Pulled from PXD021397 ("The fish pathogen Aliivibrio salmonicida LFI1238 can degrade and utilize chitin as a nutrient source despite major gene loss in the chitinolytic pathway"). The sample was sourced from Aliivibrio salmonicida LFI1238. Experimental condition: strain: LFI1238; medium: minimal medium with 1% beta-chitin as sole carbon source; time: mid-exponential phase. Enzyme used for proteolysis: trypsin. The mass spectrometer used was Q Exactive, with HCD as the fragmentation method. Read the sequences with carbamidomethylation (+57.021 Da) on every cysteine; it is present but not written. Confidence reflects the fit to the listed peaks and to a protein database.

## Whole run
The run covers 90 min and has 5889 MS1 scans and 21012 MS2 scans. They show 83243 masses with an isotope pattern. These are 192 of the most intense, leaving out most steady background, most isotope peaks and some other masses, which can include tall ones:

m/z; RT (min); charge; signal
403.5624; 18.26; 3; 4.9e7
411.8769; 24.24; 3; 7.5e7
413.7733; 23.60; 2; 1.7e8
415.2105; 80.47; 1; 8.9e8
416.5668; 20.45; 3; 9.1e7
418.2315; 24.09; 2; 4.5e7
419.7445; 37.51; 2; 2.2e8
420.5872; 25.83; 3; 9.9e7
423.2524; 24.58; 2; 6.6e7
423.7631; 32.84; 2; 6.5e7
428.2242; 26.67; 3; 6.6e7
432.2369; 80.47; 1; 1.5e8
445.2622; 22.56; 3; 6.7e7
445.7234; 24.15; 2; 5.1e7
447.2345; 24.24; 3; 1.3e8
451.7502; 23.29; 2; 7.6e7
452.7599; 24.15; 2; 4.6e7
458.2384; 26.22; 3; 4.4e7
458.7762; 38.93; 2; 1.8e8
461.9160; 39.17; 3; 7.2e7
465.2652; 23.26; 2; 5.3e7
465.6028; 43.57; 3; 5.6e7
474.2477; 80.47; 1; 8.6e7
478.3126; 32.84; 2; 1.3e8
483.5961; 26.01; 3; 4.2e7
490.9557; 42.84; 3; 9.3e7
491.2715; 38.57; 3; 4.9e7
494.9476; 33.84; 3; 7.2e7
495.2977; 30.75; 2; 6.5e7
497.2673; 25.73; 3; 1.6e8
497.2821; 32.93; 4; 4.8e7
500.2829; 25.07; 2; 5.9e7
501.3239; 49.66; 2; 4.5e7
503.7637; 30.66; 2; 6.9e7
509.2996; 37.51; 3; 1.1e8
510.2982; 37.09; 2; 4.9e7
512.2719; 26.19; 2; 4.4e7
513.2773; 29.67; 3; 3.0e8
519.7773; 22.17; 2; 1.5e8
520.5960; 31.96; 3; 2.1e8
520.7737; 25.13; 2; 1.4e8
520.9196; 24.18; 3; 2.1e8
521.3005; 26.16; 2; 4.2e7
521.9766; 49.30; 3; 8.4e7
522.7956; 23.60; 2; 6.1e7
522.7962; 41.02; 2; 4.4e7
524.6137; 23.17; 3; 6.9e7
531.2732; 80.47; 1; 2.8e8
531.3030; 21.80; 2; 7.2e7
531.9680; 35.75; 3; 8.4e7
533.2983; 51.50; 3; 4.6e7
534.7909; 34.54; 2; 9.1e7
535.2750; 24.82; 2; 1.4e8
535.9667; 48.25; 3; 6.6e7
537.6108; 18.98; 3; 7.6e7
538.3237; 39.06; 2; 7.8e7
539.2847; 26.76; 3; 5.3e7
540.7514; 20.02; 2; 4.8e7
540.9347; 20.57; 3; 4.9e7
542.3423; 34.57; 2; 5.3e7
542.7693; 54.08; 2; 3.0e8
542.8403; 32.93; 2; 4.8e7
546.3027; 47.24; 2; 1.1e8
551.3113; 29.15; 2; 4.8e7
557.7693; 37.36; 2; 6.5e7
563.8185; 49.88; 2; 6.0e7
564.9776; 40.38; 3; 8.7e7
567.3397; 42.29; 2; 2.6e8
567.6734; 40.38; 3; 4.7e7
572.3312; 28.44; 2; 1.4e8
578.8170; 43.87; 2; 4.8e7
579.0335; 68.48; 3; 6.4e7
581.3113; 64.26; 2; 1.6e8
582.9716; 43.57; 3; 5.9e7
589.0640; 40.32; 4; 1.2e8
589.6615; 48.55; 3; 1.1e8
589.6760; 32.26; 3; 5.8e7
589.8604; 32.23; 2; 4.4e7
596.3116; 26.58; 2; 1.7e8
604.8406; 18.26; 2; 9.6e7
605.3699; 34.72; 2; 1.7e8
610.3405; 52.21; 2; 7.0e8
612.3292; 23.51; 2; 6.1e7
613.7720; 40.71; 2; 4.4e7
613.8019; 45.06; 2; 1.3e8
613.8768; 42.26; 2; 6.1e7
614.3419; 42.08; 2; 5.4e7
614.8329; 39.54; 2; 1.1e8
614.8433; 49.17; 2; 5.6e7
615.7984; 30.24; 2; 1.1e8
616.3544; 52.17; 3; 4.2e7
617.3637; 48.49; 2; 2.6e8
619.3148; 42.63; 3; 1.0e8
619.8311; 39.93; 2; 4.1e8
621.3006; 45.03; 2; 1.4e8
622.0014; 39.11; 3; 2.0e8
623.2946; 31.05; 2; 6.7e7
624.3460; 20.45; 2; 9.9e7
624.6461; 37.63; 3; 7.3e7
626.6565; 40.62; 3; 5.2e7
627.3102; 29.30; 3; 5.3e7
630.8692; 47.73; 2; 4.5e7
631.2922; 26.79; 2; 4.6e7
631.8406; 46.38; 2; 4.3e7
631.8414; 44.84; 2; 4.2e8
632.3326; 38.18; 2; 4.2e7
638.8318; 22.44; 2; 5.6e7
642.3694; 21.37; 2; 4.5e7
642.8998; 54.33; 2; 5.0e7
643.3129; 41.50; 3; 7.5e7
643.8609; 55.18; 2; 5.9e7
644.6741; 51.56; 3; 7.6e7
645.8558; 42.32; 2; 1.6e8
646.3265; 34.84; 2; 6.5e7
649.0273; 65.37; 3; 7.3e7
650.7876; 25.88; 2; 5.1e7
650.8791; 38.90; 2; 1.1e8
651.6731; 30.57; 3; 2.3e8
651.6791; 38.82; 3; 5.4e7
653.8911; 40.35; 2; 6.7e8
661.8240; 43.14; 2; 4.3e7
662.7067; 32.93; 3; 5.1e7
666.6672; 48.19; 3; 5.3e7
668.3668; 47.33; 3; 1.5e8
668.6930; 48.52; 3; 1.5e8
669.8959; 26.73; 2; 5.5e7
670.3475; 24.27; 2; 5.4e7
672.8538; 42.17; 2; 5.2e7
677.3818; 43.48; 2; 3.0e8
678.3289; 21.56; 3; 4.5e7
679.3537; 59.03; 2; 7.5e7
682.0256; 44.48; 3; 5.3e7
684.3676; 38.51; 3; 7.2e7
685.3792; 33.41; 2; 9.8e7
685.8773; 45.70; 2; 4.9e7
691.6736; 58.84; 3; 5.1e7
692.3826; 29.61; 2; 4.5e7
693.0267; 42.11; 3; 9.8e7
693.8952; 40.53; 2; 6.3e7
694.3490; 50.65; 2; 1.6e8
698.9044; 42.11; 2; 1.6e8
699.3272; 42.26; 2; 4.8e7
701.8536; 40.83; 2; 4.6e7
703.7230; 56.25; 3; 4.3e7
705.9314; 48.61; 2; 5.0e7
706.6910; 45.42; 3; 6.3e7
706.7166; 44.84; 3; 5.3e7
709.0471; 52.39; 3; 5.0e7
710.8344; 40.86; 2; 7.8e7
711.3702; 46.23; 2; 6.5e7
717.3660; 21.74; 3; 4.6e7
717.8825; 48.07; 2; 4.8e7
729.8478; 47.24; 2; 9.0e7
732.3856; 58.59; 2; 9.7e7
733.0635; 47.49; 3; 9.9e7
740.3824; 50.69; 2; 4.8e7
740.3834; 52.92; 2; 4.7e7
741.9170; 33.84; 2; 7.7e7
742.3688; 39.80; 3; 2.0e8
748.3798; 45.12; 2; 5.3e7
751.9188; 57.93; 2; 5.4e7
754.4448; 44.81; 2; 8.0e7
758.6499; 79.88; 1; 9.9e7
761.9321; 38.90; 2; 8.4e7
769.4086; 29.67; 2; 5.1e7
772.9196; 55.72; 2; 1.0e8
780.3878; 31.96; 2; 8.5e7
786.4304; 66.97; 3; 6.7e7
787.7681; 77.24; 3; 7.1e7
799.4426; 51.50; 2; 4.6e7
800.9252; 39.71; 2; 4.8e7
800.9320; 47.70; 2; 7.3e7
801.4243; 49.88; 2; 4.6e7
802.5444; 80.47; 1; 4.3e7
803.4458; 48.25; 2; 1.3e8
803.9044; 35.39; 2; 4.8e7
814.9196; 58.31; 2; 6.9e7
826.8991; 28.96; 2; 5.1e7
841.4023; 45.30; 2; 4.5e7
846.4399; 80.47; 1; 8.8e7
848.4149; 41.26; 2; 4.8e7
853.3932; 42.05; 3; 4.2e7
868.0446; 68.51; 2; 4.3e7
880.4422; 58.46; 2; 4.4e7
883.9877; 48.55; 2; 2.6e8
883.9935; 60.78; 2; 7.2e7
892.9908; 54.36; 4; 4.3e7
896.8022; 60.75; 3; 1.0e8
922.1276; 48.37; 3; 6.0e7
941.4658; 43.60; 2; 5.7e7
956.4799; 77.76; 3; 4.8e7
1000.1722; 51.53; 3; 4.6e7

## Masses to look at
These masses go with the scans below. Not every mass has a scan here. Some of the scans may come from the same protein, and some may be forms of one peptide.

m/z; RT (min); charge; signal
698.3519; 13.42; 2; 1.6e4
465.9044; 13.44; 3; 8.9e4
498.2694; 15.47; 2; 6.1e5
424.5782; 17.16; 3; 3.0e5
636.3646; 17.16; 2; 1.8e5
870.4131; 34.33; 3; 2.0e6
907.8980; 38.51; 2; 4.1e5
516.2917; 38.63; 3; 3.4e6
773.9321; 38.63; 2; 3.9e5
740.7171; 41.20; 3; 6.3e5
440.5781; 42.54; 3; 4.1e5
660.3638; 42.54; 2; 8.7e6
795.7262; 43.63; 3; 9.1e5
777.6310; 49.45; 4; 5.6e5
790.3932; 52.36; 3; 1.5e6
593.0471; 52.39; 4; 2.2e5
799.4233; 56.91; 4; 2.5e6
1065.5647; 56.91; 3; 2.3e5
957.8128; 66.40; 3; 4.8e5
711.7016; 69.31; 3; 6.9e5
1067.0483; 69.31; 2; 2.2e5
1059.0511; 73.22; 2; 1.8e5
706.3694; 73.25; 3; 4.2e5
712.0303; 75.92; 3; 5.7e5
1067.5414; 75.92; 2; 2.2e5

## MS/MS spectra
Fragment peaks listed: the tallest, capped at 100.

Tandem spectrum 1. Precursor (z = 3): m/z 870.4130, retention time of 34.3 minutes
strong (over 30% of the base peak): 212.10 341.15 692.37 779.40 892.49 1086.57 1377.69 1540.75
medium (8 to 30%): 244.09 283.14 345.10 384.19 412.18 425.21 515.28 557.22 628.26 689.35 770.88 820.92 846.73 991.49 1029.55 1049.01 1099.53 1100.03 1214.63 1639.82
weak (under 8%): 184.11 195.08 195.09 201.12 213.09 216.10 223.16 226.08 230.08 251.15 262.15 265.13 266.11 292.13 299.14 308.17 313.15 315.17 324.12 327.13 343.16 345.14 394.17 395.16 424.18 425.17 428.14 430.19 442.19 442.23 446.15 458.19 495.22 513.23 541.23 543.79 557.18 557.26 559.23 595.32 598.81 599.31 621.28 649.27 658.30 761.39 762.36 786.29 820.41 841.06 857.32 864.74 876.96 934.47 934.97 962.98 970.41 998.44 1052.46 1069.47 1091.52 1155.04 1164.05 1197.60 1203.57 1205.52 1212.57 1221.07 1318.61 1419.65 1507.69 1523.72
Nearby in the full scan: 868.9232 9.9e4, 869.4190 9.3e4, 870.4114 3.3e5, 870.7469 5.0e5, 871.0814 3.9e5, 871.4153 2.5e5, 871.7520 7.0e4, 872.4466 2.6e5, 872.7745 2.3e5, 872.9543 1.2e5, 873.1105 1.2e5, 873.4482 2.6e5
First choice: APNETDGGDLVYYQGHISPGIYSR [0.99]
From: Pyruvate dehydrogenase E1 component (aceE, B6ELF6)
What each peak is:
m/z 262.15: y2
m/z 425.21: y3
m/z 595.32: y5
m/z 692.37: y6
m/z 779.40: y7
m/z 892.49: y8
m/z 1029.55: y9
m/z 515.28: y9^2
m/z 1086.57: y10
m/z 543.79: y10^2
m/z 1214.63: y11
m/z 1377.69: y12
m/z 689.35: y12^2
m/z 1540.75: y13
m/z 770.88: y13^2
m/z 1639.82: y14
m/z 820.41: y14^2
m/z 876.96: y15^2
m/z 934.47: y16^2
m/z 962.98: y17^2
m/z 991.49: y18^2
m/z 1049.01: y19^2
m/z 1099.53: y20^2
m/z 1164.05: y21^2
m/z 1221.07: y22^2
m/z 846.73: y23^3
m/z 283.14: b3
m/z 412.18: b4
m/z 513.23: b5
m/z 628.26: b6
m/z 857.32: b9
m/z 970.41: b10
m/z 1069.47: b11
m/z 761.39: y7-18
m/z 1197.60: y11-17
m/z 598.81: y11-18^2
m/z 599.31: y11-17^2
m/z 1523.72: y13-17
m/z 1155.04: y21-18^2
m/z 1212.57: y22-17^2
m/z 265.13: b3-18
m/z 266.11: b3-17
m/z 394.17: b4-18
m/z 395.16: b4-17
m/z 495.22: b5-18
m/z 384.19: a4
m/z 864.74: parent-17^3
m/z 184.11: int. PN-28
m/z 195.09: int. GH
m/z 201.12: int. IS
m/z 212.10: int. PN
m/z 216.10: int. NE-28
m/z 223.16: int. HI-28
m/z 226.08: int. NE-18
m/z 230.08: int. DGG
m/z 244.09: int. NE
m/z 251.15: int. HI
m/z 292.13: int. YQ
m/z 308.17: int. GHI
m/z 327.13: int. NET-18
m/z 341.15: int. PNE
m/z 343.16: int. GGDL
m/z 345.10: int. DGGD
m/z 345.14: int. NET
m/z 442.19: int. PNET
m/z 557.22: int. PNETD
m/z 934.97: y16^2 M+1
m/z 1100.03: y20^2 M+1

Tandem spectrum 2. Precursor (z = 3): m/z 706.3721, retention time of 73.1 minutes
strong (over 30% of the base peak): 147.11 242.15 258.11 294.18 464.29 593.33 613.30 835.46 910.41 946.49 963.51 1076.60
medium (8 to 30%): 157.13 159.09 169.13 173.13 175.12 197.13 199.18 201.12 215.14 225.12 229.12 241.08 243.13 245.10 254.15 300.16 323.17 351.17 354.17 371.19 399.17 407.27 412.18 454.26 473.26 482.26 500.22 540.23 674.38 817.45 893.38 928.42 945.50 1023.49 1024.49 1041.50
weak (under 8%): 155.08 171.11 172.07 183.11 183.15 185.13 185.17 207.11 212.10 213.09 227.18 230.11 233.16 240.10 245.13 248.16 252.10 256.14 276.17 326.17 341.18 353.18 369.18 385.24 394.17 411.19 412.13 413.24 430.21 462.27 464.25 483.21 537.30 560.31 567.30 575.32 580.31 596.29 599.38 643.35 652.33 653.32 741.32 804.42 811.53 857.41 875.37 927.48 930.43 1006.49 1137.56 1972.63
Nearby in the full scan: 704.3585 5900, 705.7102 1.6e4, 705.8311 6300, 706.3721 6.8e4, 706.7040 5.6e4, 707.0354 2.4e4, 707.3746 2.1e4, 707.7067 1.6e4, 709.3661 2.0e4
First choice: LDGPVMGNGSIIQELEGLFK [0.99]
From: Pyruvate dehydrogenase E1 component (aceE, B6ELF6)
What each peak is:
m/z 147.11: y1
m/z 294.18: y2
m/z 407.27: y3
m/z 464.29: y4
m/z 593.33: y5
m/z 835.46: y7
m/z 963.51: y8
m/z 1076.60: y9
m/z 229.12: b2
m/z 482.26: b5
m/z 613.30: b6
m/z 928.42: b10
m/z 1041.50: b11
m/z 276.17: y2-18
m/z 575.32: y5-18
m/z 817.45: y7-18
m/z 945.50: y8-18
m/z 946.49: y8-17
m/z 473.26: y8-18^2
m/z 464.25: b5-18
m/z 910.41: b10-18
m/z 1023.49: b11-18
m/z 1137.56: b12-17
m/z 201.12: a2
m/z 454.26: a5
m/z 155.08: int. GP
m/z 169.13: int. PV-28
m/z 171.11: int. GL
m/z 172.07: int. GN
m/z 197.13: int. PV
m/z 199.18: int. II-28
m/z 215.14: int. EL-28
m/z 225.12: int. EL-18
m/z 227.18: int. II
m/z 230.11: int. QE-28
m/z 240.10: int. QE-18
m/z 242.15: int. IQ
m/z 243.13: int. EL
m/z 254.15: int. GPV
m/z 258.11: int. QE
m/z 300.16: int. LEG
m/z 353.18: int. IQE-18
m/z 369.18: int. DGPV
m/z 371.19: int. IQE
m/z 413.24: int. LEGL

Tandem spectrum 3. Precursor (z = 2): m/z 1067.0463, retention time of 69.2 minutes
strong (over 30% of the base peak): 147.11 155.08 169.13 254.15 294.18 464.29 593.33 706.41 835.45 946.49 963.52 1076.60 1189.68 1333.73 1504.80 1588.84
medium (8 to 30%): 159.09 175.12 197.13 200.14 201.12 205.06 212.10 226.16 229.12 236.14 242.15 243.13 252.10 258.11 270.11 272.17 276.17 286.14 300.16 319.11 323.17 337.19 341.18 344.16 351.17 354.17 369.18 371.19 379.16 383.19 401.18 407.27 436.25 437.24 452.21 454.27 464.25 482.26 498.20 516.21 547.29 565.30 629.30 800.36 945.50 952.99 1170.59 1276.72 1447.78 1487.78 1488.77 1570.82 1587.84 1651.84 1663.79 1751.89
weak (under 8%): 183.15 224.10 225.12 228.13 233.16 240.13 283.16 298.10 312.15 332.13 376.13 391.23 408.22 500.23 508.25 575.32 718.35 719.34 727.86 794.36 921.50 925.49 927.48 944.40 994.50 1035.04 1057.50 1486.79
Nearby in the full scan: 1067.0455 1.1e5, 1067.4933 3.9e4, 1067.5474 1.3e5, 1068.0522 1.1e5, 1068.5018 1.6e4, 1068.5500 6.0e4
Compared with scan 2, this peptide measures about 15.98 Da heavier. Shared peaks include that scan's y1, y2, y3, y4, y5, y7, y8 and y9. Shifted by that mass: scan 2's b6 to 629.30, b11 to 1057.50.
First choice: LDGPVM[Oxidation]GNGSIIQELEGLFK [0.99]
From: Pyruvate dehydrogenase E1 component (aceE, B6ELF6)
What each peak is:
m/z 147.11: y1
m/z 294.18: y2
m/z 407.27: y3
m/z 464.29: y4
m/z 593.33: y5
m/z 706.41: y6
m/z 835.45: y7
m/z 963.52: y8
m/z 1076.60: y9
m/z 1189.68: y10
m/z 1276.72: y11
m/z 1333.73: y12
m/z 1447.78: y13
m/z 1504.80: y14
m/z 1651.84: y15
m/z 952.99: y18^2
m/z 229.12: b2
m/z 286.14: b3
m/z 383.19: b4
m/z 482.26: b5
m/z 629.30: b6
m/z 800.36: b8
m/z 1057.50: b11
m/z 1170.59: b12
m/z 276.17: y2-18
m/z 575.32: y5-18
m/z 945.50: y8-18
m/z 946.49: y8-17
m/z 1486.79: y14-18
m/z 1487.78: y14-17
m/z 1587.84: y15-64
m/z 464.25: b5-18
m/z 565.30: b6-64
m/z 201.12: a2
m/z 454.27: a5
m/z 155.08: int. GP
m/z 169.13: int. PV-28
m/z 197.13: int. PV
m/z 205.06: int. M[Oxidation]G
m/z 225.12: int. EL-18
m/z 242.15: int. IQ
m/z 243.13: int. EL
m/z 254.15: int. GPV
m/z 258.11: int. QE
m/z 270.11: int. DGP
m/z 300.16: int. LEG
m/z 319.11: int. M[Oxidation]GN
m/z 344.16: int. PVM[Oxidation]
m/z 369.18: int. DGPV
m/z 371.19: int. IQE
m/z 376.13: int. M[Oxidation]GNG
m/z 401.18: int. GPVM[Oxidation]
m/z 500.23: int. QELE
m/z 1588.84: y15-64 M+1

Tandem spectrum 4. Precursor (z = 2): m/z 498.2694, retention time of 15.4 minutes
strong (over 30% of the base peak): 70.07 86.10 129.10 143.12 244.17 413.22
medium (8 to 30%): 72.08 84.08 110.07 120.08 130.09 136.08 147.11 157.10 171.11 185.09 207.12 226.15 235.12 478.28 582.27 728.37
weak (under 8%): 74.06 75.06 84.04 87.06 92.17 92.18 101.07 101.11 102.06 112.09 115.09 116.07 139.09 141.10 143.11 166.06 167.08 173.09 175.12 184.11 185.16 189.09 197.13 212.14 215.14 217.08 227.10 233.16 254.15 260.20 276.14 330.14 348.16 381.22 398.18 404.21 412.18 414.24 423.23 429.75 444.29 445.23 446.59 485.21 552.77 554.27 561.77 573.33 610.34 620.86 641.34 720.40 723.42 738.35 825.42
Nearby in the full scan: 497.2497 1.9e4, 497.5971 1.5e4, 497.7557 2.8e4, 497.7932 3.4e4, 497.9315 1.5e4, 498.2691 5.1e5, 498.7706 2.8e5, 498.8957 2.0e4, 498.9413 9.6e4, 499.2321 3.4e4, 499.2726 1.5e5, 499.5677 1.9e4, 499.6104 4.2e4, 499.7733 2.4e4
First choice: GIPSYPHPK [0.99]
From: Pyruvate dehydrogenase E1 component (aceE, B6ELF6)
What each peak is:
m/z 147.11: y1
m/z 244.17: y2
m/z 381.22: y3
m/z 478.28: y4
m/z 641.34: y5
m/z 728.37: y6
m/z 825.42: y7
m/z 413.22: y7^2
m/z 171.11: b2
m/z 129.10: y1-18
m/z 130.09: y1-17
m/z 226.15: y2-18
m/z 404.21: y7-18^2
m/z 143.12: a2
m/z 157.10: int. PS-28
m/z 167.08: int. PS-18
m/z 185.09: int. PS
m/z 207.12: int. PH-28
m/z 235.12: int. PH
m/z 330.14: int. PSY-18
m/z 348.16: int. PSY
m/z 398.18: int. YPH
m/z 485.21: int. SYPH
m/z 582.27: int. PSYPH
m/z 70.07: imm(P)
m/z 84.08: imm(K-17)
m/z 86.10: imm(L/I)
m/z 101.11: imm(K)
m/z 110.07: imm(H)
m/z 136.08: imm(Y)

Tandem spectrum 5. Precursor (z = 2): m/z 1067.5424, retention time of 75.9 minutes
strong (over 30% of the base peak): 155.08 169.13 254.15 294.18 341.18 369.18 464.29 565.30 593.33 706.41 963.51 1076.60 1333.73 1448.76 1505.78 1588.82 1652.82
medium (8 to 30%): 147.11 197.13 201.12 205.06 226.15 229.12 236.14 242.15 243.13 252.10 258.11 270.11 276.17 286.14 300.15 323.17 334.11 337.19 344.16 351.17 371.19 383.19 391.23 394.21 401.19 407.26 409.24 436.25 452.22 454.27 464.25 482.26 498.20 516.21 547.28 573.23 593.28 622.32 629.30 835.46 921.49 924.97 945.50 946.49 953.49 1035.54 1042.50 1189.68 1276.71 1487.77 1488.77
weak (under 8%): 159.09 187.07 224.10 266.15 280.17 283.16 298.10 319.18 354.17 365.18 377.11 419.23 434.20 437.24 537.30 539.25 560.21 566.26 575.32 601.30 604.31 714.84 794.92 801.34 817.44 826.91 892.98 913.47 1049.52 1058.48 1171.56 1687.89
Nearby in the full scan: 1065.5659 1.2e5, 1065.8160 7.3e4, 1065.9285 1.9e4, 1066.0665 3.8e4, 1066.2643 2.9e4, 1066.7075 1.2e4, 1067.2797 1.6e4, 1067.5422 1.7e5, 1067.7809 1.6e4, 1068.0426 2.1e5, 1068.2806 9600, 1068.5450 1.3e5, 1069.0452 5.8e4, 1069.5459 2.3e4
Against scan 3, the neutral mass is about 0.99 Da heavier. The peaks in common include that scan's y5, y6, y7, y8, y9, y10, y11 and y12. Shifted by that mass: scan 3's b8 to 801.34, b11 to 1058.48, b12 to 1171.56, y13 to 1448.76, y14 to 1505.78.
First choice: LDGPVM[Oxidation]GN[Deamidated]GSIIQELEGLFK [0.99]
From: Pyruvate dehydrogenase E1 component (aceE, B6ELF6)
What each peak is:
m/z 147.11: y1
m/z 294.18: y2
m/z 407.26: y3
m/z 464.29: y4
m/z 593.33: y5
m/z 706.41: y6
m/z 835.46: y7
m/z 963.51: y8
m/z 1076.60: y9
m/z 1189.68: y10
m/z 1276.71: y11
m/z 1333.73: y12
m/z 1448.76: y13
m/z 1505.78: y14
m/z 1652.82: y15
m/z 826.91: y15^2
m/z 924.97: y17^2
m/z 953.49: y18^2
m/z 229.12: b2
m/z 286.14: b3
m/z 383.19: b4
m/z 482.26: b5
m/z 629.30: b6
m/z 801.34: b8
m/z 1058.48: b11
m/z 1171.56: b12
m/z 276.17: y2-18
m/z 575.32: y5-18
m/z 817.44: y7-18
m/z 945.50: y8-18
m/z 946.49: y8-17
m/z 1487.77: y14-18
m/z 1488.77: y14-17
m/z 1588.82: y15-64
m/z 794.92: y15-64^2
m/z 1687.89: y16-64
m/z 892.98: y17-64^2
m/z 921.49: y18-64^2
m/z 365.18: b4-18
m/z 464.25: b5-18
m/z 565.30: b6-64
m/z 622.32: b7-64
m/z 201.12: a2
m/z 454.27: a5
m/z 601.30: a6
m/z 1035.54: parent-64^2
m/z 155.08: int. GP
m/z 169.13: int. PV-28
m/z 187.07: int. EG
m/z 197.13: int. PV
m/z 205.06: int. M[Oxidation]G
m/z 242.15: int. IQ
m/z 243.13: int. EL
m/z 254.15: int. GPV
m/z 258.11: int. QE
m/z 270.11: int. DGP
m/z 300.15: int. LEG
m/z 344.16: int. PVM[Oxidation]
m/z 369.18: int. DGPV
m/z 371.19: int. IQE
m/z 377.11: int. M[Oxidation]GN[Deamidated]G
m/z 401.19: int. GPVM[Oxidation]
m/z 516.21: int. PVM[Oxidation]GN[Deamidated]
m/z 573.23: int. PVM[Oxidation]GN[Deamidated]G

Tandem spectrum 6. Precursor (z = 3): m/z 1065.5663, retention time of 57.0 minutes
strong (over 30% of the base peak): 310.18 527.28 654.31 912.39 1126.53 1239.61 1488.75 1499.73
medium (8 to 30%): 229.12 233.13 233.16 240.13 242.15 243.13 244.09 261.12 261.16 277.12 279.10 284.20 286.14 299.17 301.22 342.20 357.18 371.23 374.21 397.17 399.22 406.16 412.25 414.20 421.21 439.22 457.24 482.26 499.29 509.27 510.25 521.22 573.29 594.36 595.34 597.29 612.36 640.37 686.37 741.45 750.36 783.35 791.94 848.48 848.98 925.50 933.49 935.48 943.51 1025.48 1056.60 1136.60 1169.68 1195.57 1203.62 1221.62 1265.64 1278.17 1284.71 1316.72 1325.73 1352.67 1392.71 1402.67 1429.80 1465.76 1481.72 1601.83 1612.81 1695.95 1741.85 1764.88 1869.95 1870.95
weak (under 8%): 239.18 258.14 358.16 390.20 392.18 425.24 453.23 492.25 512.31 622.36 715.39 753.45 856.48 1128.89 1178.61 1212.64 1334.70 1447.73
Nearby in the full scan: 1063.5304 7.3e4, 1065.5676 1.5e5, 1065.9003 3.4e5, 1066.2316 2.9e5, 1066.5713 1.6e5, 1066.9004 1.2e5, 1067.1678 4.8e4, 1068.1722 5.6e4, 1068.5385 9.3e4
First choice: LGLQDILSDEKIKELPYLTLEEGSAEYK [0.99]
From: Pyruvate dehydrogenase E1 component (aceE, B6ELF6)
What each peak is:
m/z 310.18: y2
m/z 439.22: y3
m/z 510.25: y4
m/z 597.29: y5
m/z 654.31: y6
m/z 783.35: y7
m/z 392.18: y7^2
m/z 912.39: y8
m/z 1025.48: y9
m/z 1126.53: y10
m/z 1239.61: y11
m/z 1402.67: y12
m/z 1499.73: y13
m/z 750.36: y13^2
m/z 1612.81: y14
m/z 1741.85: y15
m/z 1869.95: y16
m/z 935.48: y16^2
m/z 1221.62: y21^2
m/z 1278.17: y22^2
m/z 1334.70: y23^2
m/z 284.20: b3
m/z 412.25: b4
m/z 527.28: b5
m/z 640.37: b6
m/z 753.45: b7
m/z 1212.64: b11
m/z 1325.73: b12
m/z 791.94: b14^2
m/z 1695.95: b15
m/z 848.48: b15^2
m/z 421.21: y3-18
m/z 492.25: y4-18
m/z 1481.72: y13-18
m/z 1447.73: y25-17^2
m/z 509.27: b5-18
m/z 622.36: b6-18
m/z 499.29: a5
m/z 229.12: int. DI
m/z 233.13: int. PY-28
m/z 240.13: int. EK-18
m/z 242.15: int. LQ
m/z 243.13: int. EL
m/z 244.09: int. QD
m/z 258.14: int. EK
m/z 261.12: int. PY
m/z 299.17: int. GLQ
m/z 342.20: int. DIL
m/z 357.18: int. LQD
m/z 371.23: int. EKI
m/z 374.21: int. LPY
m/z 414.20: int. GLQD
m/z 848.98: b15^2 M+1
m/z 1870.95: y16 M+1

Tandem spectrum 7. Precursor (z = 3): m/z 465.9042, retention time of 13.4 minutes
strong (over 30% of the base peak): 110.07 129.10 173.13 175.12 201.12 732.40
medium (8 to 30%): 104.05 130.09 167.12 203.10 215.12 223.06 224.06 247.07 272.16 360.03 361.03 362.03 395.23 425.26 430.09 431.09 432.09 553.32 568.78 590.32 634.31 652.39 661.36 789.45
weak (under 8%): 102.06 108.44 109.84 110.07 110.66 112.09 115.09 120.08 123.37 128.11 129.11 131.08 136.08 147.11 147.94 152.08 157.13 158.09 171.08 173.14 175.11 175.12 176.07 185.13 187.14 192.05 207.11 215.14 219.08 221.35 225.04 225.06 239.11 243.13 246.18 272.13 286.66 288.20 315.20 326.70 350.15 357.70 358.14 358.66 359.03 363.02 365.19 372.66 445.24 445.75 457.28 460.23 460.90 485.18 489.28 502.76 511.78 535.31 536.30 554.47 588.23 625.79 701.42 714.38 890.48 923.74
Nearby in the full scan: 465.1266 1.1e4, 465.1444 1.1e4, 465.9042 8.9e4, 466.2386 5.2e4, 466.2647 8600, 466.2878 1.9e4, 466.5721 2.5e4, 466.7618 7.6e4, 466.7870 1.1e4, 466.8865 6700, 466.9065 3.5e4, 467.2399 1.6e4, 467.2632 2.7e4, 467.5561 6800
First choice: KMDMTHVQHLR [0.99]
From: Pyruvate dehydrogenase E1 component (aceE, B6ELF6)
What each peak is:
m/z 175.12: y1
m/z 288.20: y2
m/z 425.26: y3
m/z 553.32: y4
m/z 652.39: y5
m/z 326.70: y5^2
m/z 789.45: y6
m/z 395.23: y6^2
m/z 445.75: y7^2
m/z 568.78: y9^2
m/z 634.31: y10^2
m/z 372.66: b6^2
m/z 158.09: y1-17
m/z 535.31: y4-18
m/z 536.30: y4-17
m/z 502.76: y8-17^2
m/z 625.79: y10-17^2
m/z 358.14: b3-17
m/z 460.23: parent-17^3
m/z 365.19: int. HVQ
m/z 485.18: int. DMTH
m/z 104.05: imm(M)
m/z 110.07: imm(H)
m/z 112.09: imm(R-17)

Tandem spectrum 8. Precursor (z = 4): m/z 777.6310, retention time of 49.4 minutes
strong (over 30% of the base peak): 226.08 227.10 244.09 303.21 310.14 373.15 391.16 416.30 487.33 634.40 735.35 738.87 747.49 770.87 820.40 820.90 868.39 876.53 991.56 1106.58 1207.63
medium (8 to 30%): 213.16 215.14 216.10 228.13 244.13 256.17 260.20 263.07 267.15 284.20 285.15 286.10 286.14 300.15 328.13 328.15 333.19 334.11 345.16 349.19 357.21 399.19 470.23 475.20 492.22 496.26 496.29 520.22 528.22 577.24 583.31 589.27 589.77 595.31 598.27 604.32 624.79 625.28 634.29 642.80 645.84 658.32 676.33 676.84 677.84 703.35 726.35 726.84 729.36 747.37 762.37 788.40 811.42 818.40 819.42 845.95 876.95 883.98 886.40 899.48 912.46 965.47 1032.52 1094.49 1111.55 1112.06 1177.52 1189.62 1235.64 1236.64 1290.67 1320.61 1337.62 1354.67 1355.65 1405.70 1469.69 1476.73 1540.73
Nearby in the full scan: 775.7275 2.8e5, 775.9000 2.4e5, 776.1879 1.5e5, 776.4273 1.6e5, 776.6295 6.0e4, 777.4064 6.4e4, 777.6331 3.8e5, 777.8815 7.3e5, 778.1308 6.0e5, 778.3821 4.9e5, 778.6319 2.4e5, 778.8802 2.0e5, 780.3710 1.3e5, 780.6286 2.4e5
First choice: ENFFGKYPETAALVADM[Oxidation]TDDEIFALKR [0.99]
From: Pyruvate dehydrogenase E1 component (aceE, B6ELF6)
What each peak is:
m/z 303.21: y2
m/z 416.30: y3
m/z 487.33: y4
m/z 634.40: y5
m/z 747.49: y6
m/z 876.53: y7
m/z 991.56: y8
m/z 496.29: y8^2
m/z 1106.58: y9
m/z 1207.63: y10
m/z 604.32: y10^2
m/z 1354.67: y11
m/z 677.84: y11^2
m/z 1469.69: y12
m/z 735.35: y12^2
m/z 1540.73: y13
m/z 770.87: y13^2
m/z 820.40: y14^2
m/z 876.95: y15^2
m/z 912.46: y16^2
m/z 1111.55: y20^2
m/z 244.09: b2
m/z 391.16: b3
m/z 886.40: b7
m/z 642.80: b11^2
m/z 1189.62: y10-18
m/z 595.31: y10-18^2
m/z 1290.67: y11-64
m/z 645.84: y11-64^2
m/z 1405.70: y12-64
m/z 703.35: y12-64^2
m/z 726.84: y12-17^2
m/z 1476.73: y13-64
m/z 738.87: y13-64^2
m/z 788.40: y14-64^2
m/z 226.08: b2-18
m/z 373.15: b3-18
m/z 520.22: b4-18
m/z 577.24: b5-18
m/z 868.39: b7-18
m/z 1094.49: b9-18
m/z 598.27: b10-18^2
m/z 1337.62: b12-18
m/z 726.35: b13-17^2
m/z 216.10: a2
m/z 213.16: int. LV
m/z 227.10: int. PE
m/z 244.13: int. TAA
m/z 256.17: int. AAL
m/z 263.07: int. DM[Oxidation]
m/z 284.20: int. ALV
m/z 286.14: int. VAD
m/z 310.14: int. PET-18
m/z 328.15: int. PET
m/z 333.19: int. FGK
m/z 334.11: int. ADM[Oxidation]
m/z 349.19: int. GKY
m/z 357.21: int. TAAL
m/z 399.19: int. PETA
m/z 470.23: int. PETAA
m/z 496.26: int. FGKY
m/z 583.31: int. PETAAL
m/z 820.90: y14^2 M+1
m/z 1112.06: y20^2 M+1

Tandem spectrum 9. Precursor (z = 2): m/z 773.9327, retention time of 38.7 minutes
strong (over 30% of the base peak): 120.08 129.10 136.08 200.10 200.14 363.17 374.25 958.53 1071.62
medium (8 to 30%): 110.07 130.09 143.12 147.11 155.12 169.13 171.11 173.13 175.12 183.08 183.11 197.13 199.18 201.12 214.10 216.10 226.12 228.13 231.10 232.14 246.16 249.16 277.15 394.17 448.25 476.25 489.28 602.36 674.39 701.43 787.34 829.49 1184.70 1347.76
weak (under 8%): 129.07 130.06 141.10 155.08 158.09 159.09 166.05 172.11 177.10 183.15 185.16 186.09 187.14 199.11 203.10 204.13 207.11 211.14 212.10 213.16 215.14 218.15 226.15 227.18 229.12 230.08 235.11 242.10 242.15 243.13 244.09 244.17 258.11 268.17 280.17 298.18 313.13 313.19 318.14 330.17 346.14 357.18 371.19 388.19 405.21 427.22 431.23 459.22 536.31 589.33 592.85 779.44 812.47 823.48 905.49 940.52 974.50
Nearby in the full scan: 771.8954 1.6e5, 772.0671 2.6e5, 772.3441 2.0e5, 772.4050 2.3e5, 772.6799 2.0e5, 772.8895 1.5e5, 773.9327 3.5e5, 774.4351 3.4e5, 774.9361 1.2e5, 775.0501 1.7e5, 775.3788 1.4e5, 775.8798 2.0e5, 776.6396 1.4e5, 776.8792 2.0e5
First choice: AQYLLEQVLDKAR [0.99]
From: Pyruvate dehydrogenase E1 component (aceE, B6ELF6)
What each peak is:
m/z 175.12: y1
m/z 246.16: y2
m/z 374.25: y3
m/z 489.28: y4
m/z 602.36: y5
m/z 701.43: y6
m/z 829.49: y7
m/z 958.53: y8
m/z 1071.62: y9
m/z 536.31: y9^2
m/z 1184.70: y10
m/z 592.85: y10^2
m/z 1347.76: y11
m/z 674.39: y11^2
m/z 200.10: b2
m/z 363.17: b3
m/z 476.25: b4
m/z 589.33: b5
m/z 158.09: y1-17
m/z 812.47: y7-17
m/z 940.52: y8-18
m/z 183.08: b2-17
m/z 346.14: b3-17
m/z 459.22: b4-17
m/z 172.11: a2
m/z 448.25: a4
m/z 185.16: int. VL-28
m/z 199.18: int. LL-28
m/z 200.14: int. KA
m/z 201.12: int. LD-28
m/z 213.16: int. VL
m/z 215.14: int. LE-28
m/z 227.18: int. LL
m/z 228.13: int. QV
m/z 229.12: int. LD
m/z 243.13: int. LE
m/z 249.16: int. YL-28
m/z 258.11: int. EQ
m/z 277.15: int. YL
m/z 357.18: int. EQV
m/z 371.19: int. LEQ
m/z 405.21: int. QYL
m/z 136.08: imm(Y)

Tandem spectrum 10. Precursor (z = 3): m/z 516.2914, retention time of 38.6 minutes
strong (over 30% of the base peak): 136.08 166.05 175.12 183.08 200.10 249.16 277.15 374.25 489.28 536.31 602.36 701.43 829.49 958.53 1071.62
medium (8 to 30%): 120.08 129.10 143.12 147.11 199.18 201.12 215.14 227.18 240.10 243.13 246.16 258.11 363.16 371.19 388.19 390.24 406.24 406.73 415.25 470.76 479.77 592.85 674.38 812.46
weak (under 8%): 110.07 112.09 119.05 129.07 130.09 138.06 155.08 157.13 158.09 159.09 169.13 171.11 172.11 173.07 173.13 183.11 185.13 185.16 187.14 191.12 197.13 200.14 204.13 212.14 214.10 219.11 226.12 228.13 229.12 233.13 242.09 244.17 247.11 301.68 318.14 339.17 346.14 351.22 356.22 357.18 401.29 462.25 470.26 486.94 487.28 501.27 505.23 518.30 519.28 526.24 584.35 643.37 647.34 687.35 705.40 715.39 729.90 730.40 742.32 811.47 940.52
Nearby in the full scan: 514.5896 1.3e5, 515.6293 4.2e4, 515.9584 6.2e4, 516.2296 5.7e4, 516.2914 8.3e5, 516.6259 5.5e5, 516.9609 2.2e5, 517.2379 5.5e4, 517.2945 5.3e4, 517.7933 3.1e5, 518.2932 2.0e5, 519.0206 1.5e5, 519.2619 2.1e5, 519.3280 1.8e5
Same neutral mass as scan 9, in a different charge state and at about the same time. The peaks in common include scan 9's y5, y6, y7, y8, y9, y9^2, y10^2 and y11^2.
First choice: AQYLLEQVLDKAR [0.99]
From: Pyruvate dehydrogenase E1 component (aceE, B6ELF6)
What each peak is:
m/z 175.12: y1
m/z 246.16: y2
m/z 374.25: y3
m/z 489.28: y4
m/z 602.36: y5
m/z 301.68: y5^2
m/z 701.43: y6
m/z 351.22: y6^2
m/z 829.49: y7
m/z 415.25: y7^2
m/z 958.53: y8
m/z 479.77: y8^2
m/z 1071.62: y9
m/z 536.31: y9^2
m/z 592.85: y10^2
m/z 674.38: y11^2
m/z 200.10: b2
m/z 363.16: b3
m/z 158.09: y1-17
m/z 584.35: y5-18
m/z 811.47: y7-18
m/z 812.46: y7-17
m/z 406.24: y7-18^2
m/z 406.73: y7-17^2
m/z 940.52: y8-18
m/z 470.76: y8-18^2
m/z 729.90: y12-17^2
m/z 183.08: b2-17
m/z 346.14: b3-17
m/z 172.11: a2
m/z 199.18: int. LL-28
m/z 200.14: int. KA
m/z 201.12: int. LD-28
m/z 215.14: int. LE-28
m/z 227.18: int. LL
m/z 228.13: int. QV
m/z 229.12: int. LD
m/z 240.10: int. EQ-18
m/z 243.13: int. LE
m/z 249.16: int. YL-28
m/z 258.11: int. EQ
m/z 277.15: int. YL
m/z 339.17: int. EQV-18
m/z 356.22: int. LLE
m/z 357.18: int. EQV
m/z 371.19: int. LEQ
m/z 390.24: int. YLL
m/z 470.26: int. LEQV
m/z 519.28: int. YLLE
m/z 112.09: imm(R-17)
m/z 136.08: imm(Y)
m/z 730.40: y12-17^2 M+1

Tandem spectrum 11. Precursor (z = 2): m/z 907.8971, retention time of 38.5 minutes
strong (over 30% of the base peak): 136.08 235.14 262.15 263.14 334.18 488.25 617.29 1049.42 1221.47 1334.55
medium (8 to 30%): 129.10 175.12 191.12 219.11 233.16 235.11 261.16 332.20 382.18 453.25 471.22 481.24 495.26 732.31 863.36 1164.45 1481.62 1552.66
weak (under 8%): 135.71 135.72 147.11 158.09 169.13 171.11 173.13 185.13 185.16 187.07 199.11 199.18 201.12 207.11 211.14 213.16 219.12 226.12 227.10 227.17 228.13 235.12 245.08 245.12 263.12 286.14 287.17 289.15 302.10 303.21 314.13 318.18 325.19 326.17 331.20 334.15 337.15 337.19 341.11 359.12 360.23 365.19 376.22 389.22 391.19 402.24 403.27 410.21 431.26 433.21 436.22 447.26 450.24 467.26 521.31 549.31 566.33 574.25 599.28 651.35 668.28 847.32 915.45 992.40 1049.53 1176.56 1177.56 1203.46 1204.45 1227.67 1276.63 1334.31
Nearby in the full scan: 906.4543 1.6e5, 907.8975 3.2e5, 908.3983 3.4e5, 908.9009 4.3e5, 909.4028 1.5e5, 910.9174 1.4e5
First choice: VYAFLGDGEMDEPESR [0.99]
From: Pyruvate dehydrogenase E1 component (aceE, B6ELF6)
What each peak is:
m/z 175.12: y1
m/z 262.15: y2
m/z 391.19: y3
m/z 488.25: y4
m/z 617.29: y5
m/z 732.31: y6
m/z 863.36: y7
m/z 992.40: y8
m/z 1049.42: y9
m/z 1164.45: y10
m/z 1221.47: y11
m/z 1334.55: y12
m/z 1481.62: y13
m/z 1552.66: y14
m/z 263.14: b2
m/z 334.18: b3
m/z 481.24: b4
m/z 651.35: b6
m/z 158.09: y1-17
m/z 471.22: y4-17
m/z 599.28: y5-18
m/z 1203.46: y11-18
m/z 235.14: a2
m/z 453.25: a4
m/z 171.11: int. LG
m/z 187.07: int. GE
m/z 191.12: int. AF-28
m/z 199.11: int. EP-28
m/z 207.11: int. YA-28
m/z 219.11: int. AF
m/z 227.10: int. EP
m/z 233.16: int. FL-28
m/z 235.11: int. YA
m/z 245.08: int. DE
m/z 261.16: int. FL
m/z 286.14: int. LGD
m/z 302.10: int. DGE
m/z 314.13: int. PES
m/z 318.18: int. FLG
m/z 332.20: int. AFL
m/z 359.12: int. GDGE
m/z 382.18: int. YAF
m/z 389.22: int. AFLG
m/z 433.21: int. FLGD
m/z 495.26: int. YAFL
m/z 136.08: imm(Y)
m/z 1204.45: y11-18 M+1

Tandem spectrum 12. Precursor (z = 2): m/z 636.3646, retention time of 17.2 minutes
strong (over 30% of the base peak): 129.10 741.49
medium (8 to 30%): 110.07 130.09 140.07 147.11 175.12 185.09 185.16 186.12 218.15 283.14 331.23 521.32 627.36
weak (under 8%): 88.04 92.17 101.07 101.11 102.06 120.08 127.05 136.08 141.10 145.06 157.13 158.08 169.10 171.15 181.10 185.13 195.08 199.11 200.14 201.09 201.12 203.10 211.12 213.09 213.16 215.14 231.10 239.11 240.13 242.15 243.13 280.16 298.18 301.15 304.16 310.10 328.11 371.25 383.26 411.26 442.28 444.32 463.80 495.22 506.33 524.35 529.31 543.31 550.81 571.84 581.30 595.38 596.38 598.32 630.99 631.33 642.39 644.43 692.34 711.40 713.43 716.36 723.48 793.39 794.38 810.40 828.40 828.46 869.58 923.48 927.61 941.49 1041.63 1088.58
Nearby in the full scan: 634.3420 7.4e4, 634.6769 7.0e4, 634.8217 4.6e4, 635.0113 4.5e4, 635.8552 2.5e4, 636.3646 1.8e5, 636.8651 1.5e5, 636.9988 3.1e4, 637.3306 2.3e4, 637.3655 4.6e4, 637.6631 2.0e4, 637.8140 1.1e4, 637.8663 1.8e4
First choice: ETN[Deamidated]GKPTVILAK [0.99]
From: Pyruvate dehydrogenase E1 component (aceE, B6ELF6)
What each peak is:
m/z 147.11: y1
m/z 218.15: y2
m/z 331.23: y3
m/z 444.32: y4
m/z 644.43: y6
m/z 741.49: y7
m/z 371.25: y7^2
m/z 869.58: y8
m/z 463.80: y9^2
m/z 1041.63: y10
m/z 521.32: y10^2
m/z 571.84: y11^2
m/z 231.10: b2
m/z 941.49: b9
m/z 129.10: y1-18
m/z 130.09: y1-17
m/z 200.14: y2-18
m/z 201.12: y2-17
m/z 723.48: y7-18
m/z 213.09: b2-18
m/z 328.11: b3-18
m/z 810.40: b8-18
m/z 923.48: b9-18
m/z 102.06: a1
m/z 203.10: a2
m/z 627.36: parent-18^2
m/z 280.16: int. PTV-18
m/z 298.18: int. PTV
m/z 301.15: int. N[Deamidated]GK
m/z 411.26: int. PTVI
m/z 524.35: int. PTVIL
m/z 595.38: int. PTVILA
m/z 101.11: imm(K)

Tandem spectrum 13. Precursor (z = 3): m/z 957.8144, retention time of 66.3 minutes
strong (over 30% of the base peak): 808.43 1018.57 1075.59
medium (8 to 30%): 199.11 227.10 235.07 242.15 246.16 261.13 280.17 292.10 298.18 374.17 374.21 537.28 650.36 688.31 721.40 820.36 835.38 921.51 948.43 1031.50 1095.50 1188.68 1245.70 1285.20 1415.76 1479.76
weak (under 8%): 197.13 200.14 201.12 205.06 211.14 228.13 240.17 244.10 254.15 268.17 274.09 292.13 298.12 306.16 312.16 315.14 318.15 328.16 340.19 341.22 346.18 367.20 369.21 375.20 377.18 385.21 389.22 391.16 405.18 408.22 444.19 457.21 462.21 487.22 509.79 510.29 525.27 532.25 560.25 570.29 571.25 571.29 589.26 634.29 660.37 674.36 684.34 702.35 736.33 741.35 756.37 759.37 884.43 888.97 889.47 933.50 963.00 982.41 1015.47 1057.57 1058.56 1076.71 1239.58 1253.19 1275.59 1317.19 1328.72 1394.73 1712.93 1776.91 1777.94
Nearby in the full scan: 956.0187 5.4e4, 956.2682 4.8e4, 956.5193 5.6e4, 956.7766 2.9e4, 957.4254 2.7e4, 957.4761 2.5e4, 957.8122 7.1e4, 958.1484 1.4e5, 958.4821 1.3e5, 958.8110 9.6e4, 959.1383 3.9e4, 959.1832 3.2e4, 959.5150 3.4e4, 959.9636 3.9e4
First choice: LM[Oxidation]PEFWQFPTVSM[Oxidation]GLGPISAIYQAR [0.99]
From: Pyruvate dehydrogenase E1 component (aceE, B6ELF6)
What each peak is:
m/z 246.16: y2
m/z 374.21: y3
m/z 537.28: y4
m/z 650.36: y5
m/z 721.40: y6
m/z 808.43: y7
m/z 921.51: y8
m/z 1018.57: y9
m/z 509.79: y9^2
m/z 1075.59: y10
m/z 1188.68: y11
m/z 1245.70: y12
m/z 1479.76: y14
m/z 888.97: y17^2
m/z 261.13: b2
m/z 487.22: b4
m/z 634.29: b5
m/z 820.36: b6
m/z 948.43: b7
m/z 1095.50: b8
m/z 1057.57: y10-18
m/z 1058.56: y10-17
m/z 1415.76: y14-64
m/z 1712.93: y17-64
m/z 197.13: b2-64
m/z 570.29: b5-64
m/z 756.37: b6-64
m/z 884.43: b7-64
m/z 1031.50: b8-64
m/z 1275.59: b10-18
m/z 199.11: int. PT
m/z 201.12: int. TV
m/z 205.06: int. M[Oxidation]G
m/z 211.14: int. PI
m/z 227.10: int. PE
m/z 228.13: int. GLG
m/z 235.07: int. SM[Oxidation]
m/z 268.17: int. LGP
m/z 274.09: int. SM[Oxidation]G-18
m/z 280.17: int. PTV-18
m/z 292.10: int. SM[Oxidation]G
m/z 292.13: int. YQ
m/z 298.18: int. PTV
m/z 315.14: int. WQ
m/z 318.15: int. M[Oxidation]GL
m/z 328.16: int. FPT-18
m/z 346.18: int. FPT
m/z 369.21: int. PISA
m/z 374.17: int. PEF
m/z 385.21: int. PTVS
m/z 391.16: int. VSM[Oxidation]G
m/z 405.18: int. SM[Oxidation]GL
m/z 462.21: int. FWQ
m/z 560.25: int. PEFW
m/z 589.26: int. PTVSM[Oxidation]G
m/z 688.31: int. PEFWQ
m/z 835.38: int. PEFWQF
m/z 510.29: y9^2 M+1
m/z 889.47: y17^2 M+1

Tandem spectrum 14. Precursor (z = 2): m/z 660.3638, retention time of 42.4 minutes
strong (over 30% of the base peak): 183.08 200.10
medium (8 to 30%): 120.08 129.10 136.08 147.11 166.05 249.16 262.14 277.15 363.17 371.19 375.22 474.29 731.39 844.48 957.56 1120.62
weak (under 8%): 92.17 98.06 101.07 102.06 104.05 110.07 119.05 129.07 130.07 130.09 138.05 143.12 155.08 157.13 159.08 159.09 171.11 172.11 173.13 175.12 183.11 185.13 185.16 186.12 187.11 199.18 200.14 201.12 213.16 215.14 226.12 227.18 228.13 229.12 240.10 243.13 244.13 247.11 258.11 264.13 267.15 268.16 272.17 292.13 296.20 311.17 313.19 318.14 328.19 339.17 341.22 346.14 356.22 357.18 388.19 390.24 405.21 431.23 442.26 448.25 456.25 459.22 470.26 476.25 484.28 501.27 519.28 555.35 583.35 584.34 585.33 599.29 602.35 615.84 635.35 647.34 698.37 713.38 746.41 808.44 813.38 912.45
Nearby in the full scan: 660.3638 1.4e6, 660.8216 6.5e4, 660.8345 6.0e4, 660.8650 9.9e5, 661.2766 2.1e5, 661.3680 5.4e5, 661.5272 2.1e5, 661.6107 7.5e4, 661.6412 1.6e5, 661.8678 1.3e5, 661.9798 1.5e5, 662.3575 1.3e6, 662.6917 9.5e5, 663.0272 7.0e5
Compared with scan 9, this peptide measures about 227.14 Da lighter. Recurring here: that scan's b2, b3 and b4. Shifted by that mass: that scan's y3 to 147.11 (y1 here), y4 to 262.14 (y2 here), y5 to 375.22 (y3 here), y6 to 474.29 (y4 here), y7 to 602.35 (y5 here).
First choice: AQYLLEQVLDK [0.99]
From: Pyruvate dehydrogenase E1 component (aceE, B6ELF6)
What each peak is:
m/z 147.11: y1
m/z 262.14: y2
m/z 375.22: y3
m/z 474.29: y4
m/z 602.35: y5
m/z 731.39: y6
m/z 844.48: y7
m/z 957.56: y8
m/z 1120.62: y9
m/z 200.10: b2
m/z 363.17: b3
m/z 476.25: b4
m/z 129.10: y1-18
m/z 130.09: y1-17
m/z 244.13: y2-18
m/z 584.34: y5-18
m/z 585.33: y5-17
m/z 713.38: y6-18
m/z 615.84: y10-18^2
m/z 183.08: b2-17
m/z 346.14: b3-17
m/z 459.22: b4-17
m/z 172.11: a2
m/z 448.25: a4
m/z 185.16: int. VL-28
m/z 199.18: int. LL-28
m/z 200.14: int. QV-28
m/z 201.12: int. LD-28
m/z 213.16: int. VL
m/z 215.14: int. LE-28
m/z 227.18: int. LL
m/z 228.13: int. QV
m/z 229.12: int. LD
m/z 240.10: int. EQ-18
m/z 243.13: int. LE
m/z 249.16: int. YL-28
m/z 258.11: int. EQ
m/z 264.13: int. QY-28
m/z 277.15: int. YL
m/z 292.13: int. QY
m/z 328.19: int. VLD
m/z 339.17: int. EQV-18
m/z 341.22: int. QVL
m/z 356.22: int. LLE
m/z 357.18: int. EQV
m/z 371.19: int. LEQ
m/z 390.24: int. YLL
m/z 405.21: int. QYL
m/z 456.25: int. QVLD
m/z 470.26: int. LEQV
m/z 484.28: int. LLEQ
m/z 519.28: int. YLLE
m/z 101.07: imm(Q)
m/z 102.06: imm(E)
m/z 136.08: imm(Y)

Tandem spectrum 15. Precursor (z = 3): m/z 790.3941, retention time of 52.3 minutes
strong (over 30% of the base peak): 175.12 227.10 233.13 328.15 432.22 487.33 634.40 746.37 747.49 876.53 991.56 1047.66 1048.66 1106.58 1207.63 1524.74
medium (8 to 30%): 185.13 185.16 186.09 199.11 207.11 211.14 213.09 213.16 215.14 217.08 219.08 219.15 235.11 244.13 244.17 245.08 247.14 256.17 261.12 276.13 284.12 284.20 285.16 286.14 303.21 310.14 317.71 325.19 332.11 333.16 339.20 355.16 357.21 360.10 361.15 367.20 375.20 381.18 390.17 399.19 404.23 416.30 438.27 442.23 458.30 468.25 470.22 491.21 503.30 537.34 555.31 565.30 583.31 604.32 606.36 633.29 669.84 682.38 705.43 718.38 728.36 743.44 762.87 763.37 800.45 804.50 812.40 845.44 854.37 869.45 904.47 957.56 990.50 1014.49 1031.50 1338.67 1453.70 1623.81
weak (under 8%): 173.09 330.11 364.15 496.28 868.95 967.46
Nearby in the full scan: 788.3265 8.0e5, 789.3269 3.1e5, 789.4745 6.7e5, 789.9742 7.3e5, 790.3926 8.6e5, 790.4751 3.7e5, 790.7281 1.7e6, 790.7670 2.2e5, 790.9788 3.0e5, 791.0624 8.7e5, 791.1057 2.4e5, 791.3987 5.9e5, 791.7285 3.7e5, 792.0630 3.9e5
Relative to scan 8, this peptide measures about 738.33 Da lighter. The peaks in common include scan 8's y5, y6, y7, y8, y8^2, y9, y10 and y10^2.
First choice: YPETAALVADMTDDEIFALKR [0.99]
From: Pyruvate dehydrogenase E1 component (aceE, B6ELF6)
What each peak is:
m/z 175.12: y1
m/z 303.21: y2
m/z 416.30: y3
m/z 487.33: y4
m/z 634.40: y5
m/z 317.71: y5^2
m/z 747.49: y6
m/z 876.53: y7
m/z 991.56: y8
m/z 496.28: y8^2
m/z 1106.58: y9
m/z 1207.63: y10
m/z 604.32: y10^2
m/z 1338.67: y11
m/z 669.84: y11^2
m/z 1453.70: y12
m/z 1524.74: y13
m/z 762.87: y13^2
m/z 1623.81: y14
m/z 812.40: y14^2
m/z 868.95: y15^2
m/z 904.47: y16^2
m/z 990.50: y18^2
m/z 261.12: b2
m/z 390.17: b3
m/z 491.21: b4
m/z 633.29: b6
m/z 746.37: b7
m/z 845.44: b8
m/z 1031.50: b10
m/z 728.36: b7-18
m/z 233.13: a2
m/z 718.38: a7
m/z 173.09: int. TA
m/z 185.13: int. AL
m/z 185.16: int. LV-28
m/z 199.11: int. PE-28
m/z 213.16: int. LV
m/z 217.08: int. TD
m/z 227.10: int. PE
m/z 244.13: int. TAA
m/z 245.08: int. DE
m/z 256.17: int. AAL
m/z 284.20: int. ALV
m/z 286.14: int. VAD
m/z 310.14: int. PET-18
m/z 328.15: int. PET
m/z 332.11: int. TDD
m/z 357.21: int. TAAL
m/z 360.10: int. DDE
m/z 399.19: int. PETA
m/z 470.22: int. PETAA
m/z 583.31: int. PETAAL
m/z 763.37: y13^2 M+1
m/z 869.45: y15^2 M+1

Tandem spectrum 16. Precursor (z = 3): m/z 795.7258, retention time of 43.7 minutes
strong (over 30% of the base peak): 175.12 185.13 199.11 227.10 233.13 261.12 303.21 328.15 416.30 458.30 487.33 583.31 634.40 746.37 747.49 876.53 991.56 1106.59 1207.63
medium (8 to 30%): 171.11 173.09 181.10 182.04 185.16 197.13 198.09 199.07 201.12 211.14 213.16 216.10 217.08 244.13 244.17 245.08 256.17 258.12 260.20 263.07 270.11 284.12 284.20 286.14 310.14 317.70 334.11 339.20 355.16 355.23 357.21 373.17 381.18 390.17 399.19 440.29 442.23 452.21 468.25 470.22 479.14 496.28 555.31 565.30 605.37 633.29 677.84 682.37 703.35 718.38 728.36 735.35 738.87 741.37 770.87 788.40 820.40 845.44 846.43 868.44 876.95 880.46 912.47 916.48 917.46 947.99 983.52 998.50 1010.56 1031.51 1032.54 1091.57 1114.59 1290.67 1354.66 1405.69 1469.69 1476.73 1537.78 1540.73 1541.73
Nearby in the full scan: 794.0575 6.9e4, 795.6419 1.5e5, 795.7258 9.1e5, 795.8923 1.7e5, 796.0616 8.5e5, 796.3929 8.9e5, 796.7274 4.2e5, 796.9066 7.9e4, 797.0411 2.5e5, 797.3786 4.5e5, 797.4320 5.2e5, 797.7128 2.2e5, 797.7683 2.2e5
Compared with scan 15, the neutral mass is about 16.00 Da heavier. The peaks in common include scan 15's y5, y5^2, y6, y7, y8, y8^2, y9 and y10. Shifted by that mass, divided by the ion's charge: that scan's y11 to 1354.66, y11^2 to 677.84, y12 to 1469.69, y13 to 1540.73, y13^2 to 770.87.
First choice: YPETAALVADM[Oxidation]TDDEIFALKR [0.99]
From: Pyruvate dehydrogenase E1 component (aceE, B6ELF6)
What each peak is:
m/z 175.12: y1
m/z 303.21: y2
m/z 416.30: y3
m/z 487.33: y4
m/z 634.40: y5
m/z 317.70: y5^2
m/z 747.49: y6
m/z 876.53: y7
m/z 991.56: y8
m/z 496.28: y8^2
m/z 1106.59: y9
m/z 1207.63: y10
m/z 1354.66: y11
m/z 677.84: y11^2
m/z 1469.69: y12
m/z 735.35: y12^2
m/z 1540.73: y13
m/z 770.87: y13^2
m/z 820.40: y14^2
m/z 876.95: y15^2
m/z 912.47: y16^2
m/z 947.99: y17^2
m/z 998.50: y18^2
m/z 741.37: y20^3
m/z 261.12: b2
m/z 390.17: b3
m/z 633.29: b6
m/z 746.37: b7
m/z 845.44: b8
m/z 916.48: b9
m/z 1031.51: b10
m/z 1290.67: y11-64
m/z 1405.69: y12-64
m/z 703.35: y12-64^2
m/z 1476.73: y13-64
m/z 738.87: y13-64^2
m/z 788.40: y14-64^2
m/z 868.44: y15-17^2
m/z 880.46: y16-64^2
m/z 728.36: b7-18
m/z 233.13: a2
m/z 718.38: a7
m/z 171.11: int. VA
m/z 173.09: int. TA
m/z 185.13: int. AL
m/z 185.16: int. LV-28
m/z 199.07: int. TD-18
m/z 199.11: int. PE-28
m/z 213.16: int. LV
m/z 217.08: int. TD
m/z 227.10: int. PE
m/z 244.13: int. TAA
m/z 245.08: int. DE
m/z 256.17: int. AAL
m/z 263.07: int. DM[Oxidation]
m/z 284.20: int. ALV
m/z 286.14: int. VAD
m/z 310.14: int. PET-18
m/z 328.15: int. PET
m/z 334.11: int. ADM[Oxidation]
m/z 355.23: int. AALV
m/z 357.21: int. TAAL
m/z 373.17: int. ETAA
m/z 399.19: int. PETA
m/z 470.22: int. PETAA
m/z 479.14: int. DM[Oxidation]TD
m/z 583.31: int. PETAAL
m/z 1541.73: y13 M+1

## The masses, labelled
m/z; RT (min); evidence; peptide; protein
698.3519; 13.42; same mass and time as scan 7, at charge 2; KMDMTHVQHLR; aceE
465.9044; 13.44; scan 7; KMDMTHVQHLR; aceE
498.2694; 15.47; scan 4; GIPSYPHPK; aceE
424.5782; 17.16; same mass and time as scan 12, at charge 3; ETN[Deamidated]GKPTVILAK; aceE
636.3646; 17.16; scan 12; ETN[Deamidated]GKPTVILAK; aceE
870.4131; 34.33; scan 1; APNETDGGDLVYYQGHISPGIYSR; aceE
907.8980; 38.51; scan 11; VYAFLGDGEMDEPESR; aceE
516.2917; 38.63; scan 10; AQYLLEQVLDKAR; aceE
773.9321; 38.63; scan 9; AQYLLEQVLDKAR; aceE
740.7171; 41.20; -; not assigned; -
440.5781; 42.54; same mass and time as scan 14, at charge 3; AQYLLEQVLDK; aceE
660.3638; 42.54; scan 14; AQYLLEQVLDK; aceE
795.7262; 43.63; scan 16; YPETAALVADM[Oxidation]TDDEIFALKR; aceE
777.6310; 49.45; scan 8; ENFFGKYPETAALVADM[Oxidation]TDDEIFALKR; aceE
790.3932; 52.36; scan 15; YPETAALVADMTDDEIFALKR; aceE
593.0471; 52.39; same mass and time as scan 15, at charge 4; YPETAALVADMTDDEIFALKR; aceE
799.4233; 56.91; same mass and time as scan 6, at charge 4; LGLQDILSDEKIKELPYLTLEEGSAEYK; aceE
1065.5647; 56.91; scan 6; LGLQDILSDEKIKELPYLTLEEGSAEYK; aceE
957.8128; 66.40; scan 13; LM[Oxidation]PEFWQFPTVSM[Oxidation]GLGPISAIYQAR; aceE
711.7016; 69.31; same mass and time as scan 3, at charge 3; LDGPVM[Oxidation]GNGSIIQELEGLFK; aceE
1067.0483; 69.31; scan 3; LDGPVM[Oxidation]GNGSIIQELEGLFK; aceE
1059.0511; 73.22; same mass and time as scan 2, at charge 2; LDGPVMGNGSIIQELEGLFK; aceE
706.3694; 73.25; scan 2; LDGPVMGNGSIIQELEGLFK; aceE
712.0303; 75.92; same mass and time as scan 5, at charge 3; LDGPVM[Oxidation]GN[Deamidated]GSIIQELEGLFK; aceE
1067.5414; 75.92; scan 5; LDGPVM[Oxidation]GN[Deamidated]GSIIQELEGLFK; aceE

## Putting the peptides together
- Scans 1, 2, 3, 4, 5, 6, 7, 8, 9, 10, 11, 12, 13, 14, 15 and 16: 12 peptides of Pyruvate dehydrogenase E1 component (aceE, B6ELF6). These scans cover residues 32-44, 126-149, 172-205, 223-238, 263-282, 334-360, 377-388, 410-420 and 423-450 of its 887 residues.